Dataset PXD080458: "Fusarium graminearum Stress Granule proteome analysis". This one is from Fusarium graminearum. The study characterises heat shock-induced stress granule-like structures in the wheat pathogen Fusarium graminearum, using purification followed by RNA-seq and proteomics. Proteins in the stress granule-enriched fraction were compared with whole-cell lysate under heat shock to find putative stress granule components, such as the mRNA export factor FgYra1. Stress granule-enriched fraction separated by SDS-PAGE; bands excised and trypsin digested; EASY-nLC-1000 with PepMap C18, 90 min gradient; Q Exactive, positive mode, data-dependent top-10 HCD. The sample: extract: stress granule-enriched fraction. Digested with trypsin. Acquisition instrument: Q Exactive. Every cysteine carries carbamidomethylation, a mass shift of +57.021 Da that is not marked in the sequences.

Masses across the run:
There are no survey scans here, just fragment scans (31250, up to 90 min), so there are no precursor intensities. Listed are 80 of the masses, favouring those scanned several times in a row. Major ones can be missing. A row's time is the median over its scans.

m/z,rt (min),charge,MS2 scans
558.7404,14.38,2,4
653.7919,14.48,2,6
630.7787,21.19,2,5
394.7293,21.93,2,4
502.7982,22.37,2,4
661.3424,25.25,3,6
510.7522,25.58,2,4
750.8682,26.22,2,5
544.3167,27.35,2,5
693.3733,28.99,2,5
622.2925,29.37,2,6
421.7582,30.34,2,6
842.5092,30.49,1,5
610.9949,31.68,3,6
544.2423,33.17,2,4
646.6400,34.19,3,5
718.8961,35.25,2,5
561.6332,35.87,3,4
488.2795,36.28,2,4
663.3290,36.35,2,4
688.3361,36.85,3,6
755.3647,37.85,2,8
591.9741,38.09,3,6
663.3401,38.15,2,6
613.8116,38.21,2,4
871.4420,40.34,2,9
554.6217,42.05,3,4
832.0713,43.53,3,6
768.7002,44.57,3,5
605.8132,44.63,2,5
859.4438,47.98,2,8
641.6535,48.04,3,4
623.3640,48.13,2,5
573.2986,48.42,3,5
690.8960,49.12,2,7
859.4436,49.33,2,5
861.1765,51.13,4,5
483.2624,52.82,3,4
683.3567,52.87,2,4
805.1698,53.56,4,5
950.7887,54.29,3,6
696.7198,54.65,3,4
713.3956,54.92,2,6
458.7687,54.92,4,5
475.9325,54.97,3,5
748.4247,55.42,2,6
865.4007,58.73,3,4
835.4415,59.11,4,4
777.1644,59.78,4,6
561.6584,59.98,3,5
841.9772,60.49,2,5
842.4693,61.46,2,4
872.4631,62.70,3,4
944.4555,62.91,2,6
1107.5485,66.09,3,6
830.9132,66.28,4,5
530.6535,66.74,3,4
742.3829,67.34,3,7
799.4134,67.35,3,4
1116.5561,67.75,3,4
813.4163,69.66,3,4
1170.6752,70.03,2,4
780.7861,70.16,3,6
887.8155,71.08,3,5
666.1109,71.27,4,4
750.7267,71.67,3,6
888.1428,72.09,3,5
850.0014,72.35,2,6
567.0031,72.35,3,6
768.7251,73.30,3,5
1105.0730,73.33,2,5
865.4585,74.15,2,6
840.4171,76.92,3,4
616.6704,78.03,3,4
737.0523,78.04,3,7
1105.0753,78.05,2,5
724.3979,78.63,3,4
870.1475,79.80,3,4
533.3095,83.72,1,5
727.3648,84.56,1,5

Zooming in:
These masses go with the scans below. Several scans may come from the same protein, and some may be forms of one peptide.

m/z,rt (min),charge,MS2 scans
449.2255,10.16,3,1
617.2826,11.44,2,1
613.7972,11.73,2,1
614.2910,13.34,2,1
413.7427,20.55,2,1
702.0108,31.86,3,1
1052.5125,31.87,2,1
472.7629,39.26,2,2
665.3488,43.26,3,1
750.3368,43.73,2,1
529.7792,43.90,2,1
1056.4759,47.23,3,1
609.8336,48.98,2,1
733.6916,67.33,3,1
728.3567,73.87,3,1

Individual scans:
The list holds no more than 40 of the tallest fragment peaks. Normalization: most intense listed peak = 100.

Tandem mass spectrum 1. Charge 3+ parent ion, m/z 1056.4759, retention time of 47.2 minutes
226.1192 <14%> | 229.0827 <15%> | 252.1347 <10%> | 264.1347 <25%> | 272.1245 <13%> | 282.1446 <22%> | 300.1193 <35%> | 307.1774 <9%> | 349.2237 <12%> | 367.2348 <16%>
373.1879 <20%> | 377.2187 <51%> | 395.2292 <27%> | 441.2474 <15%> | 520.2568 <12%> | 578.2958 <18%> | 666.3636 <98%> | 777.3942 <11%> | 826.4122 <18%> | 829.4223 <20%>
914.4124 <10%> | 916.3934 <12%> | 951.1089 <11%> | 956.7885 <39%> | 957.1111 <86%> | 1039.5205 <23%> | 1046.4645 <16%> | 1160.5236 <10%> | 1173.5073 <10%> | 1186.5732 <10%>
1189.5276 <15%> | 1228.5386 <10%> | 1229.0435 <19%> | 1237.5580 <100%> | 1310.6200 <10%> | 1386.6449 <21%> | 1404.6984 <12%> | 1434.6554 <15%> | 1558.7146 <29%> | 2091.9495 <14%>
Proposed peptide: [+42.0106]-ADAPPSLPGPMPSSFDGEGEFHNERPMQK (90%)
Marked peaks: y4++ = 252.1347, y8 = 1039.5205, y8++ = 520.2568, y9 = 1186.5732, y13 = 1558.7146, y18 = 2091.9495, y18++ = 1046.4645, y20++ = 1160.5236, y22++ = 1237.5580, y26++ = 1434.6554, b2 = 229.0827, b3 = 300.1193, y22-H2O++ = 1228.5386, y22-NH3++ = 1229.0435, a3 = 272.1245, int(PPS-H2O) = 264.1347, int(PPS) = 282.1446, int(PPSL) = 395.2292

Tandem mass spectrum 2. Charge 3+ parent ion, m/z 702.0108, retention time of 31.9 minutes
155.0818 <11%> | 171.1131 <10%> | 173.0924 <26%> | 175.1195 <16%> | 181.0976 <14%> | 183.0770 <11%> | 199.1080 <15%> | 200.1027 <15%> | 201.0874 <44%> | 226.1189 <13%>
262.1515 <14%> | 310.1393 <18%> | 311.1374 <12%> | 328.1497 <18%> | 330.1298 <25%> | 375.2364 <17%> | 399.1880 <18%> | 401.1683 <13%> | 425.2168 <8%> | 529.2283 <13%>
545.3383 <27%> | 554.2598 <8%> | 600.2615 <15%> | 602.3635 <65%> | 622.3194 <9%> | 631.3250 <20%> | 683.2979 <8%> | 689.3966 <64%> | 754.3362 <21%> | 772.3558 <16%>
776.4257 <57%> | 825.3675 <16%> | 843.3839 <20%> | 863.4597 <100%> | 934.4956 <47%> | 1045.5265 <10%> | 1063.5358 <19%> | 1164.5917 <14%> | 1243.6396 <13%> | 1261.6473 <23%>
Proposed peptide: AEEAQATAAPTEASSSGGILSR (99%)
Marked peaks: y1 = 175.1195, y2 = 262.1515, y3 = 375.2364, y5 = 545.3383, y6 = 602.3635, y7 = 689.3966, y8 = 776.4257, y9 = 863.4597, y10 = 934.4956, y11 = 1063.5358, y12 = 1164.5917, y13 = 1261.6473, y13++ = 631.3250, b2 = 201.0874, b3 = 330.1298, b4 = 401.1683, b5 = 529.2283, b6 = 600.2615, b8 = 772.3558, b9 = 843.3839, y11-H2O = 1045.5265, y13-H2O = 1243.6396, y13-H2O++ = 622.3194, b2-H2O = 183.0770, b7-H2O = 683.2979, b8-H2O = 754.3362, b9-H2O = 825.3675, a2 = 173.0924, int(GI) = 171.1131, int(PT-H2O) = 181.0976, int(PT) = 199.1080, int(AQ) = 200.1027, int(PTE-H2O) = 310.1393, int(PTE) = 328.1497, int(APTE) = 399.1880

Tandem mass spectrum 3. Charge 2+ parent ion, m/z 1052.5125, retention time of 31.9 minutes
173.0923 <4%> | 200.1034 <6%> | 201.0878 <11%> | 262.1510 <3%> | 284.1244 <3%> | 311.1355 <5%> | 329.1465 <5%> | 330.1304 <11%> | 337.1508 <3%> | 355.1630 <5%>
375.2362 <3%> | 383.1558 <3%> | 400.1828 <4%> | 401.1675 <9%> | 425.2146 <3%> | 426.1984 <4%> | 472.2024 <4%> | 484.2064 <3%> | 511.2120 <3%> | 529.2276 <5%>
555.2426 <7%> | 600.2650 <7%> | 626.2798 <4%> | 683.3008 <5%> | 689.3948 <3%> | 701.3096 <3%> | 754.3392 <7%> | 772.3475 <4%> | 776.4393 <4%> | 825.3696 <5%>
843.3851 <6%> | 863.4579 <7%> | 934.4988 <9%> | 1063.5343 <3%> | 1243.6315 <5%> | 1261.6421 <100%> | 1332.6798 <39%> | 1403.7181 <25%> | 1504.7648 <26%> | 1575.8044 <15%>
The same neutral mass as scan 2, at another charge and at about the same time. The peaks in common include scan 2's b9, y2, y3, y7, y9, y10, y11 and y13.
Proposed peptide: AEEAQATAAPTEASSSGGILSR (99%)
Marked peaks: y2 = 262.1510, y3 = 375.2362, y7 = 689.3948, y9 = 863.4579, y10 = 934.4988, y11 = 1063.5343, y13 = 1261.6421, y14 = 1332.6798, y15 = 1403.7181, y16 = 1504.7648, y17 = 1575.8044, b2 = 201.0878, b3 = 330.1304, b4 = 401.1675, b5 = 529.2276, b6 = 600.2650, b7 = 701.3096, b8 = 772.3475, b9 = 843.3851, y13-H2O = 1243.6315, b4-H2O = 383.1558, b5-H2O = 511.2120, b7-H2O = 683.3008, b8-H2O = 754.3392, b9-H2O = 825.3696, a2 = 173.0923, int(AQ) = 200.1034, int(EAQ-H2O) = 311.1355, int(EAQ) = 329.1465, int(EAQA) = 400.1828

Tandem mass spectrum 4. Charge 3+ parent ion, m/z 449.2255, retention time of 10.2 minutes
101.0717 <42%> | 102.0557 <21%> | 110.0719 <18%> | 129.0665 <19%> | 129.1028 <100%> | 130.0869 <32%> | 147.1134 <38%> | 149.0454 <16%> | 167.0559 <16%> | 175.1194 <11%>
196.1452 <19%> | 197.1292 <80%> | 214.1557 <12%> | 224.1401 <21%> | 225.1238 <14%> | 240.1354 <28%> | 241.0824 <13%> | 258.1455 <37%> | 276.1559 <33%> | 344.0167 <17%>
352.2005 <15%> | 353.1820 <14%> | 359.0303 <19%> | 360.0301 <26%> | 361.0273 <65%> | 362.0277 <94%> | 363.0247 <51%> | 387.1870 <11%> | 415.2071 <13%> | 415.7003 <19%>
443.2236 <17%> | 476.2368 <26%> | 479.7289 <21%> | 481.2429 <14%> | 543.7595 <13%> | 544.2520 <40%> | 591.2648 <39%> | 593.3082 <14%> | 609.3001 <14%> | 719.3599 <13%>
Proposed peptide: QLQEQKDAEEK (99%)
Marked peaks: y1 = 147.1134, y2 = 276.1559, y4 = 476.2368, y5 = 591.2648, y6 = 719.3599, y10++ = 609.3001, y1-H2O = 129.1028, y1-NH3 = 130.0869, y2-H2O = 258.1455, y3-H2O = 387.1870, y7-H2O++ = 415.2071, y7-NH3++ = 415.7003, y8-H2O++ = 479.7289, y9-H2O++ = 543.7595, y9-NH3++ = 544.2520, b2-H2O = 224.1401, b2-NH3 = 225.1238, b3-H2O = 352.2005, b3-NH3 = 353.1820, b4-H2O = 481.2429, a1 = 101.0717, a2 = 214.1557, parent-H2O+++ = 443.2236, Imm-E = 102.0557

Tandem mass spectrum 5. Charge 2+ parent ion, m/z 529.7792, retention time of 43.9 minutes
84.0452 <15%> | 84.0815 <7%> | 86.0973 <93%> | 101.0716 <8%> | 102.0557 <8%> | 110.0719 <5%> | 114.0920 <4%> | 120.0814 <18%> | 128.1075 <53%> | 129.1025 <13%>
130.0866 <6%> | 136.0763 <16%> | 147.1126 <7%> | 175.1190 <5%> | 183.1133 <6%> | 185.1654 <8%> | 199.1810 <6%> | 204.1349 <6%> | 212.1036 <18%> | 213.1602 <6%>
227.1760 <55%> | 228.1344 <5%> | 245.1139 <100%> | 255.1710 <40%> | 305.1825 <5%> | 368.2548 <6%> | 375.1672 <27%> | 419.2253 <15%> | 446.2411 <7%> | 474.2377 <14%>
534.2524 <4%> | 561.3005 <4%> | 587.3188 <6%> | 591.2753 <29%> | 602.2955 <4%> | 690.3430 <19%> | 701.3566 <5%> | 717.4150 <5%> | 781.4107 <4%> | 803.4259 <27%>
Proposed peptide: LNPNYVLPE (98%)
Marked peaks: y2 = 245.1139, b2 = 228.1344, b5 = 602.2955, b6 = 701.3566, int(PNY) = 375.1672, int(PNYV) = 474.2377, int(PNYVL) = 587.3188, Imm-E-H2O = 84.0452, Imm-L/I = 86.0973, Imm-E = 102.0557, Imm-Y = 136.0763

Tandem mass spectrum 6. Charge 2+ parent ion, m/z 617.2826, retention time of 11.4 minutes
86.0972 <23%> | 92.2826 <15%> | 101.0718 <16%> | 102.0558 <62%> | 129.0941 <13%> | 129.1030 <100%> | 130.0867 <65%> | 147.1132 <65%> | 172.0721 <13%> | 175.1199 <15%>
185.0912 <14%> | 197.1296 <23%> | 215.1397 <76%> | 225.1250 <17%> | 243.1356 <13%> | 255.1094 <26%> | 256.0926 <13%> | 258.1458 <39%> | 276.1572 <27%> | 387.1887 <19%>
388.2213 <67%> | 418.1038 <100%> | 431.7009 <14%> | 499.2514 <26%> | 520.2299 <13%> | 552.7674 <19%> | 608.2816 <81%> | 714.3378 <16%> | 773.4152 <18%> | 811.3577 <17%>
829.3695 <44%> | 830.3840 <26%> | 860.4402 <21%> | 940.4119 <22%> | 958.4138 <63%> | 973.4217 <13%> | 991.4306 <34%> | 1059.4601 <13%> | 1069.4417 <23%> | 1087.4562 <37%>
Proposed peptide: ELEARDDEEK (99%)
Marked peaks: y1 = 147.1132, y2 = 276.1572, y4 = 520.2299, y7++ = 431.7009, y8 = 991.4306, y9++ = 552.7674, b2 = 243.1356, b6 = 714.3378, b7 = 829.3695, b8 = 958.4138, b9 = 1087.4562, y1-H2O = 129.1030, y1-NH3 = 130.0867, y2-H2O = 258.1458, y3-H2O = 387.1887, y8-H2O = 973.4217, b2-H2O = 225.1250, b7-H2O = 811.3577, b8-H2O = 940.4119, b9-H2O = 1069.4417, a1 = 102.0558, a2 = 215.1397, a9 = 1059.4601, parent-H2O++ = 608.2816, Imm-L/I = 86.0972

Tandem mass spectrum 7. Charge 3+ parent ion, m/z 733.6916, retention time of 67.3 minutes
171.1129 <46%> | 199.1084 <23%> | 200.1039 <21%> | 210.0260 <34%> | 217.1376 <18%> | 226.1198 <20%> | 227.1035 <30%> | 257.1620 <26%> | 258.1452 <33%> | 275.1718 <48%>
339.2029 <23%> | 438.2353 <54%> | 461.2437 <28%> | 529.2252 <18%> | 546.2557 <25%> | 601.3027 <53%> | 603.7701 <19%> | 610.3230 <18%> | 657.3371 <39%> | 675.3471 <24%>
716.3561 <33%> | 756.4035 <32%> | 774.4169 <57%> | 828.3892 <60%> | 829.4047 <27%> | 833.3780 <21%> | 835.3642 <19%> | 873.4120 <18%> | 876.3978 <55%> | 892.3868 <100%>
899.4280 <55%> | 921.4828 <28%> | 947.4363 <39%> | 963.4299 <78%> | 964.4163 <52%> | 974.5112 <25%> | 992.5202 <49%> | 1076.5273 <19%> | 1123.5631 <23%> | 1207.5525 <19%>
Proposed peptide: VAAQGFTVFAMLAGSM[+15.9949]YYQK (99%)
Marked peaks: y2 = 275.1718, y3 = 438.2353, y4 = 601.3027, y6 = 835.3642, y7 = 892.3868, y8 = 963.4299, y10 = 1207.5525, b2 = 171.1129, b7 = 675.3471, b8 = 774.4169, b9 = 921.4828, b10 = 992.5202, b11 = 1123.5631, y2-H2O = 257.1620, y2-NH3 = 258.1452, y7-CH4SO = 828.3892, y8-CH4SO = 899.4280, b7-H2O = 657.3371, b8-H2O = 756.4035, b10-H2O = 974.5112, int(AQ) = 200.1039

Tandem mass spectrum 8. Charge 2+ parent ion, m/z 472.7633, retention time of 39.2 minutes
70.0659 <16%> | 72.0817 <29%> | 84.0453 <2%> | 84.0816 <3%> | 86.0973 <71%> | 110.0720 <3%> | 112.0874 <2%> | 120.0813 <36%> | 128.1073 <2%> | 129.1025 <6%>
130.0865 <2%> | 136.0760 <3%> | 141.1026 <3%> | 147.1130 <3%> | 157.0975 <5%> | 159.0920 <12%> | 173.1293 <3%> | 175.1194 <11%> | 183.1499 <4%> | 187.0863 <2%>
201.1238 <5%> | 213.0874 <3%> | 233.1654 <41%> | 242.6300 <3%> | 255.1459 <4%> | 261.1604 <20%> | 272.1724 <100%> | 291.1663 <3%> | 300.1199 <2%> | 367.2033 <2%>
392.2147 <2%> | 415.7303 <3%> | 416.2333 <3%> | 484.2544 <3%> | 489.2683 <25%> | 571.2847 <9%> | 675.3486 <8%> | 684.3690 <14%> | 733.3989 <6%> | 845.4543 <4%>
Proposed peptide: VGLWPTGSK (99%)
Marked peaks: y1 = 147.1130, y3 = 291.1663, y4 = 392.2147, y5 = 489.2683, y6 = 675.3486, y8 = 845.4543, b2 = 157.0975, y1-NH3 = 130.0865, a2 = 129.1025, Imm-P = 70.0659, Imm-V = 72.0817, Imm-K-NH3 = 84.0816, Imm-L/I = 86.0973, Imm-W = 159.0920

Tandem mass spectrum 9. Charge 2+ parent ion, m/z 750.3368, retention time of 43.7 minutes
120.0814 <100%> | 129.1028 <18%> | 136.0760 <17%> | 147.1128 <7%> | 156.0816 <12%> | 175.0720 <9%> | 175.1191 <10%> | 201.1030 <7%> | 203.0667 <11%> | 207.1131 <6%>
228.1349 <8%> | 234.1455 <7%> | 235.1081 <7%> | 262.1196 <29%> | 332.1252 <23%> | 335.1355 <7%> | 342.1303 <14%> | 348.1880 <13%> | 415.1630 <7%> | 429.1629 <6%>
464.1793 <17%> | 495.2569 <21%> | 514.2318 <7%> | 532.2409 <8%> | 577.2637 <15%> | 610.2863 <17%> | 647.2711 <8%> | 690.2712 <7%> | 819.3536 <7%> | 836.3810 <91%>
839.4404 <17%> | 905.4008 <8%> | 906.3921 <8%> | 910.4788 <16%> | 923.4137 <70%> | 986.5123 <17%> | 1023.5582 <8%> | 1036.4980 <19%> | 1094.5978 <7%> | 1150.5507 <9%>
Proposed peptide: DSFNLSPEDFNSK (99%)
Marked peaks: y1 = 147.1128, y2 = 234.1455, y3 = 348.1880, y4 = 495.2569, y5 = 610.2863, y7 = 836.3810, y8 = 923.4137, y9 = 1036.4980, y10 = 1150.5507, b2 = 203.0667, b4 = 464.1793, b5 = 577.2637, y1-H2O = 129.1028, y7-NH3 = 819.3536, y8-H2O = 905.4008, y8-NH3 = 906.3921, b3-H2O = 332.1252, b6-NH3 = 647.2711, a2 = 175.0720, int(SF-CO) = 207.1131, int(NL) = 228.1349, int(SF) = 235.1081, int(FN) = 262.1196, int(PED) = 342.1303, int(SPED) = 429.1629, int(PEDFNS) = 690.2712, Imm-F = 120.0814

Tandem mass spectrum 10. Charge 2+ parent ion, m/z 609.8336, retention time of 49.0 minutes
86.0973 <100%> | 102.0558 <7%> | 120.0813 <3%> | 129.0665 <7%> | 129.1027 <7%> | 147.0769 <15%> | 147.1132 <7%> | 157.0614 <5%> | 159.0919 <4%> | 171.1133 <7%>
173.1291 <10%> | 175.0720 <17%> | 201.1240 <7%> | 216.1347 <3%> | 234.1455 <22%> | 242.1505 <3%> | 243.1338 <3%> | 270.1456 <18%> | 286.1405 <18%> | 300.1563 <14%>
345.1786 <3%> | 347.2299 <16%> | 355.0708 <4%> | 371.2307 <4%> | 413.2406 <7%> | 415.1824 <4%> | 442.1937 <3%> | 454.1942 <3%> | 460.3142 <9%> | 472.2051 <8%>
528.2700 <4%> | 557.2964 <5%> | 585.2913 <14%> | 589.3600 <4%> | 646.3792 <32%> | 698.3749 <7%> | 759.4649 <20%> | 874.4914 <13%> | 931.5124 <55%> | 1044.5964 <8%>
Proposed peptide: SSLGDLGEIISK (99%)
Marked peaks: y1 = 147.1132, y2 = 234.1455, y3 = 347.2299, y4 = 460.3142, y5 = 589.3600, y6 = 646.3792, y7 = 759.4649, y8 = 874.4914, y9 = 931.5124, y10 = 1044.5964, b2 = 175.0720, b4 = 345.1786, y1-H2O = 129.1027, y2-H2O = 216.1347, y7-H2O++ = 371.2307, b2-H2O = 157.0614, b3-H2O = 270.1456, b5-H2O = 442.1937, a2 = 147.0769, int(LG) = 171.1133, int(SL-CO) = 173.1291, int(SL) = 201.1240, int(EI) = 243.1338, int(LGD) = 286.1405, int(LGE) = 300.1563, int(LGEI) = 413.2406, int(DLGE) = 415.1824, Imm-L/I = 86.0973, Imm-E = 102.0558

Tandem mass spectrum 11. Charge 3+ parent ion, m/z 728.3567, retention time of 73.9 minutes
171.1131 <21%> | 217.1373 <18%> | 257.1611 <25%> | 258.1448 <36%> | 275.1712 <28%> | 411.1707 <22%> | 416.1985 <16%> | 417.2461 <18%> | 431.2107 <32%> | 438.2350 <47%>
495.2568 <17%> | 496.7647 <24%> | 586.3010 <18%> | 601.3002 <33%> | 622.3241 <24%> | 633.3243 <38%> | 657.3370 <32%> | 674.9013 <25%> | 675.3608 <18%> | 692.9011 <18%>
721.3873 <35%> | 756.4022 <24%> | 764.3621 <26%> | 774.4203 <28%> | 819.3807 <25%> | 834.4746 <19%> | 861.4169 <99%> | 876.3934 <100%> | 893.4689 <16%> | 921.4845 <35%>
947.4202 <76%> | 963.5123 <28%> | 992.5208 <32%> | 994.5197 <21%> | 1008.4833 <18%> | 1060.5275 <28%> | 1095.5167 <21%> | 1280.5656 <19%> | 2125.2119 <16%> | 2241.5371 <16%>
Against scan 7, the neutral mass is about 16.00 Da lighter. Recurring here: scan 7's b2, b8, b9, b10, y2, y3 and y4. Moved by the same mass: scan 7's y7 to 876.3934, y8 to 947.4202.
Proposed peptide: VAAQGFTVFAMLAGSMYYQK (99%)
Marked peaks: y2 = 275.1712, y3 = 438.2350, y4 = 601.3002, y6 = 819.3807, y7 = 876.3934, y8 = 947.4202, y9 = 1060.5275, b2 = 171.1131, b8 = 774.4203, b9 = 921.4845, b10 = 992.5208, y2-H2O = 257.1611, y2-NH3 = 258.1448, b7-H2O = 657.3370, b8-H2O = 756.4022

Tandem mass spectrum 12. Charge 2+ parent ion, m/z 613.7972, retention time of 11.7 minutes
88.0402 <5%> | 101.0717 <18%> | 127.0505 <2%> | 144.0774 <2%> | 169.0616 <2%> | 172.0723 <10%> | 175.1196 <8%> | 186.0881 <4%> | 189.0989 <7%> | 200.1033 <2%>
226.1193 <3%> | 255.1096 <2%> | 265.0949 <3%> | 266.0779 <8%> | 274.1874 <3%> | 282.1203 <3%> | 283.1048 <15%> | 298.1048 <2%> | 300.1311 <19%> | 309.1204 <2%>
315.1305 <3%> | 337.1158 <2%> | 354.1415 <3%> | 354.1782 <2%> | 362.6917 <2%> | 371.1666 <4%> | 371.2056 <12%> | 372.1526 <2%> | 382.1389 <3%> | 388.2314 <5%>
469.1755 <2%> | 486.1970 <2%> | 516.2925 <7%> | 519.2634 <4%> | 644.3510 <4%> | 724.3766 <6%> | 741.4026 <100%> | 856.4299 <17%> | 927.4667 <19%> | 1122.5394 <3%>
Proposed peptide: NGQADPQQNVR (99%)
Marked peaks: y1 = 175.1196, y2 = 274.1874, y3 = 388.2314, y4 = 516.2925, y5 = 644.3510, y6 = 741.4026, y6++ = 371.2056, y7 = 856.4299, y8 = 927.4667, b2 = 172.0723, b3 = 300.1311, b4 = 371.1666, b5 = 486.1970, y6-NH3 = 724.3766, y6-NH3++ = 362.6917, y9-H2O++ = 519.2634, b3-H2O = 282.1203, b3-NH3 = 283.1048, b4-NH3 = 354.1415, a2 = 144.0774, int(GQ) = 186.0881, int(QA) = 200.1033, int(PQ) = 226.1193, int(QAD) = 315.1305, int(PQQ) = 354.1782, int(GQAD) = 372.1526, Imm-D = 88.0402, Imm-Q = 101.0717

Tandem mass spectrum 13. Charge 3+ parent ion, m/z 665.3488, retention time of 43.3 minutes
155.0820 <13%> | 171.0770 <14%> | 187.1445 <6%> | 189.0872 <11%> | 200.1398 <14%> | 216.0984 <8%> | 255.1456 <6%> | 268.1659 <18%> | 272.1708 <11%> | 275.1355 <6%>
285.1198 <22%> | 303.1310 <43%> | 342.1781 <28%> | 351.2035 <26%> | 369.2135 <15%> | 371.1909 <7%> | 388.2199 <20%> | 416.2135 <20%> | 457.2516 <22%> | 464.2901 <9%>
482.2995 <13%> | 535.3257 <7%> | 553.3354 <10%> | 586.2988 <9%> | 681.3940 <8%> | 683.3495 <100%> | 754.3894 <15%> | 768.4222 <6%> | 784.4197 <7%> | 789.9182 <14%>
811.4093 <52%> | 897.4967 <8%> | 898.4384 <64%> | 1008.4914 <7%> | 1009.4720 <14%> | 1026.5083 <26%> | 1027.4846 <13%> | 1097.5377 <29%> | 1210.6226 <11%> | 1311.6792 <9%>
Proposed peptide: STNIPGLTLAQSGAPENAPR (99%)
Marked peaks: y2 = 272.1708, y4 = 457.2516, y5 = 586.2988, y6 = 683.3495, y6++ = 342.1781, y7 = 754.3894, y8 = 811.4093, y9 = 898.4384, y10 = 1026.5083, y11 = 1097.5377, y12 = 1210.6226, y16++ = 789.9182, b2 = 189.0872, b3 = 303.1310, b4 = 416.2135, b8 = 784.4197, b9 = 897.4967, b14 = 1311.6792, y2-NH3 = 255.1456, y10-H2O = 1008.4914, y10-NH3 = 1009.4720, b2-H2O = 171.0770, b3-H2O = 285.1198, a3 = 275.1355, a4 = 388.2199, int(PG) = 155.0820, int(TN) = 216.0984, int(IPG) = 268.1659, int(PGLT) = 369.2135, int(PGLTL) = 482.2995, int(PGLTLA) = 553.3354

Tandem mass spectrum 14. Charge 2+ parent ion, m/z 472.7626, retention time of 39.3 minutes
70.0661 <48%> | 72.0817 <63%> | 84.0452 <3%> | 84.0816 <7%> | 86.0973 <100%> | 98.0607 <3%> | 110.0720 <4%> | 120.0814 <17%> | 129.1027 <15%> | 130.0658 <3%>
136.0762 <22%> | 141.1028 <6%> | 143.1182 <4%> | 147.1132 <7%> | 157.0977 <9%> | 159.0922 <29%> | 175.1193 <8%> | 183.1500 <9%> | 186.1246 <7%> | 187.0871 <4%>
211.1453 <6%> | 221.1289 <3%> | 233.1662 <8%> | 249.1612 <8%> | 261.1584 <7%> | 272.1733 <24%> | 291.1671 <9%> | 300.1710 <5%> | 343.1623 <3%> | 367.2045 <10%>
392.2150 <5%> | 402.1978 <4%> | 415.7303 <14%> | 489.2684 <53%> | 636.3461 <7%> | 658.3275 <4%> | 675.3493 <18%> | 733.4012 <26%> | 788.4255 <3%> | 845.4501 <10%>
Same precursor as scan 8 and at about the same time. Recurring here: that scan's b2, y1, y3, y4, y5, y6 and y8.
Proposed peptide: VGLWPTGSK (99%)
Marked peaks: y1 = 147.1132, y3 = 291.1671, y4 = 392.2150, y5 = 489.2684, y6 = 675.3493, y7 = 788.4255, y8 = 845.4501, b2 = 157.0977, y6-NH3 = 658.3275, b6-H2O = 636.3461, a2 = 129.1027, int(LW) = 300.1710, int(PTGS) = 343.1623, Imm-P = 70.0661, Imm-V = 72.0817, Imm-K-NH3 = 84.0816, Imm-L/I = 86.0973, Imm-W = 159.0922

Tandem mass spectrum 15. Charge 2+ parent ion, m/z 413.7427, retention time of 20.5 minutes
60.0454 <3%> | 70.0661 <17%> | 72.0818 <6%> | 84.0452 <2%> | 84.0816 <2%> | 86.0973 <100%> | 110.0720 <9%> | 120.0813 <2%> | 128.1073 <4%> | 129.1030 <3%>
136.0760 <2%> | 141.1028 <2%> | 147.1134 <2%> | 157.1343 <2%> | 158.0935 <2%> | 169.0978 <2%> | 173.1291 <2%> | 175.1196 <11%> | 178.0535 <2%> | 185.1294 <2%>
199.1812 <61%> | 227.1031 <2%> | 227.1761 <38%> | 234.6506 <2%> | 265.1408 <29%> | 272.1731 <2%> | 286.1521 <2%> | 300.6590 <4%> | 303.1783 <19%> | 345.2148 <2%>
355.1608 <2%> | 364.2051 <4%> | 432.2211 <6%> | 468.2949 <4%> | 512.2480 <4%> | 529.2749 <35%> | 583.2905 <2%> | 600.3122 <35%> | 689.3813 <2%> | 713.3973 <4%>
Proposed peptide: LLAPEQR (98%)
Marked peaks: y1 = 175.1196, y2 = 303.1783, y3 = 432.2211, y4 = 529.2749, y4++ = 265.1408, y5 = 600.3122, y5++ = 300.6590, y6 = 713.3973, b2 = 227.1761, y1-NH3 = 158.0935, y2-NH3 = 286.1521, y4-NH3 = 512.2480, y5-NH3 = 583.2905, a2 = 199.1812, int(AP-CO) = 141.1028, int(LA-CO) = 157.1343, int(AP) = 169.0978, int(LA) = 185.1294, int(PE) = 227.1031, int(PEQ) = 355.1608, Imm-P = 70.0661, Imm-E-H2O = 84.0452, Imm-L/I = 86.0973

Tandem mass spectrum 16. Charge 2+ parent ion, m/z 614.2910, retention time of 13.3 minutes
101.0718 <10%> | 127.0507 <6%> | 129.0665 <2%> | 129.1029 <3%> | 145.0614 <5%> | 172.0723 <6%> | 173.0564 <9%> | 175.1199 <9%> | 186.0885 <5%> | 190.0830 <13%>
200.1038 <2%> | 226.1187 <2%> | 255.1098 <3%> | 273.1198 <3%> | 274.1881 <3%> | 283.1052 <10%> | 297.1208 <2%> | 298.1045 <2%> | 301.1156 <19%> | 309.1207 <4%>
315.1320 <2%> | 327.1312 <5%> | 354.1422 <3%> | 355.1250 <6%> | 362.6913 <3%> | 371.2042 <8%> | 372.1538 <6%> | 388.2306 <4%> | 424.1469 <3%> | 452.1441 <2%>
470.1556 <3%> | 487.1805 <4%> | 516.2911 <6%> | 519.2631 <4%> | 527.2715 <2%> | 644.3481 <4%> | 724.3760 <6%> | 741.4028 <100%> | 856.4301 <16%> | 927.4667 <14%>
Compared with scan 12, the neutral mass is about 0.99 Da heavier. The peaks in common include scan 12's y2, y3, y4, y5, y6, y6++, y7 and y8. Moved by the same mass: that scan's b2 to 173.0564, b3 to 301.1156, b4 to 372.1538, b5 to 487.1805.
Proposed peptide: N[+0.9840]GQADPQQNVR (95%)
Marked peaks: y1 = 175.1199, y2 = 274.1881, y3 = 388.2306, y4 = 516.2911, y5 = 644.3481, y6 = 741.4028, y6++ = 371.2042, y7 = 856.4301, y8 = 927.4667, b2 = 173.0564, b3 = 301.1156, b4 = 372.1538, b5 = 487.1805, y6-NH3 = 724.3760, y6-NH3++ = 362.6913, y9-H2O++ = 519.2631, b3-H2O = 283.1052, b4-H2O = 354.1422, b4-NH3 = 355.1250, b5-NH3 = 470.1556, a2 = 145.0614, a3 = 273.1198, int(GQ) = 186.0885, int(QA) = 200.1038, int(PQ) = 226.1187, int(QAD) = 315.1320, Imm-Q = 101.0718

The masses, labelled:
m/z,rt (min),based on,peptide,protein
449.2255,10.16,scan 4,QLQEQKDAEEK,HIG1 domain-containing protein (A0A2H3G4D1)
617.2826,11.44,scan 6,ELEARDDEEK,HIG1 domain-containing protein (A0A2H3G4D1)
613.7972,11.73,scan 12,NGQADPQQNVR,Mitochondrial import inner membrane translocase subunit TIM50 (A0A9N8RH20)
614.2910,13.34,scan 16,N[+0.9840]GQADPQQNVR,Mitochondrial import inner membrane translocase subunit TIM50 (A0A9N8RH20)
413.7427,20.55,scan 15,LLAPEQR,Mitochondrial import inner membrane translocase subunit TIM50 (A0A9N8RH20)
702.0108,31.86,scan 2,AEEAQATAAPTEASSSGGILSR,HIG1 domain-containing protein (A0A2H3G4D1)
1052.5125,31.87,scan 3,AEEAQATAAPTEASSSGGILSR,HIG1 domain-containing protein (A0A2H3G4D1)
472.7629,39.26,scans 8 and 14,VGLWPTGSK,HIG1 domain-containing protein (A0A2H3G4D1)
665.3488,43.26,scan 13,STNIPGLTLAQSGAPENAPR,Mitochondrial import inner membrane translocase subunit TIM50 (A0A9N8RH20)
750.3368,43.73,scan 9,DSFNLSPEDFNSK,Mitochondrial import inner membrane translocase subunit TIM50 (A0A9N8RH20)
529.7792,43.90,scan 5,LNPNYVLPE,Mitochondrial import inner membrane translocase subunit TIM50 (A0A9N8RH20)
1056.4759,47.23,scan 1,[+42.0106]-ADAPPSLPGPMPSSFDGEGEFHNERPMQK,HIG1 domain-containing protein (A0A2H3G4D1)
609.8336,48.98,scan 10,SSLGDLGEIISK,HIG1 domain-containing protein (A0A2H3G4D1)
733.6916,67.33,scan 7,VAAQGFTVFAMLAGSM[+15.9949]YYQK,HIG1 domain-containing protein (A0A2H3G4D1)
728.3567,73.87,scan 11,VAAQGFTVFAMLAGSMYYQK,HIG1 domain-containing protein (A0A2H3G4D1)

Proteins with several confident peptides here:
- Scans 1, 2, 3, 4, 6, 7, 8, 10, 11 and 14: 7 peptides of HIG1 domain-containing protein (FUG_LOCUS392065, A0A2H3G4D1, Gibberella zeae). These scans cover residues 2-30, 75-94, 104-114, 121-130, 148-178 and 206-217 of its 220 residues.
- Scans 5, 9, 12, 13, 15 and 16: 5 peptides of Mitochondrial import inner membrane translocase subunit TIM50 (MDCFG202_LOCUS342148, A0A9N8RH20, Gibberella zeae). These scans cover residues 103-122, 126-136, 252-258, 268-280 and 375-383 of its 383 residues.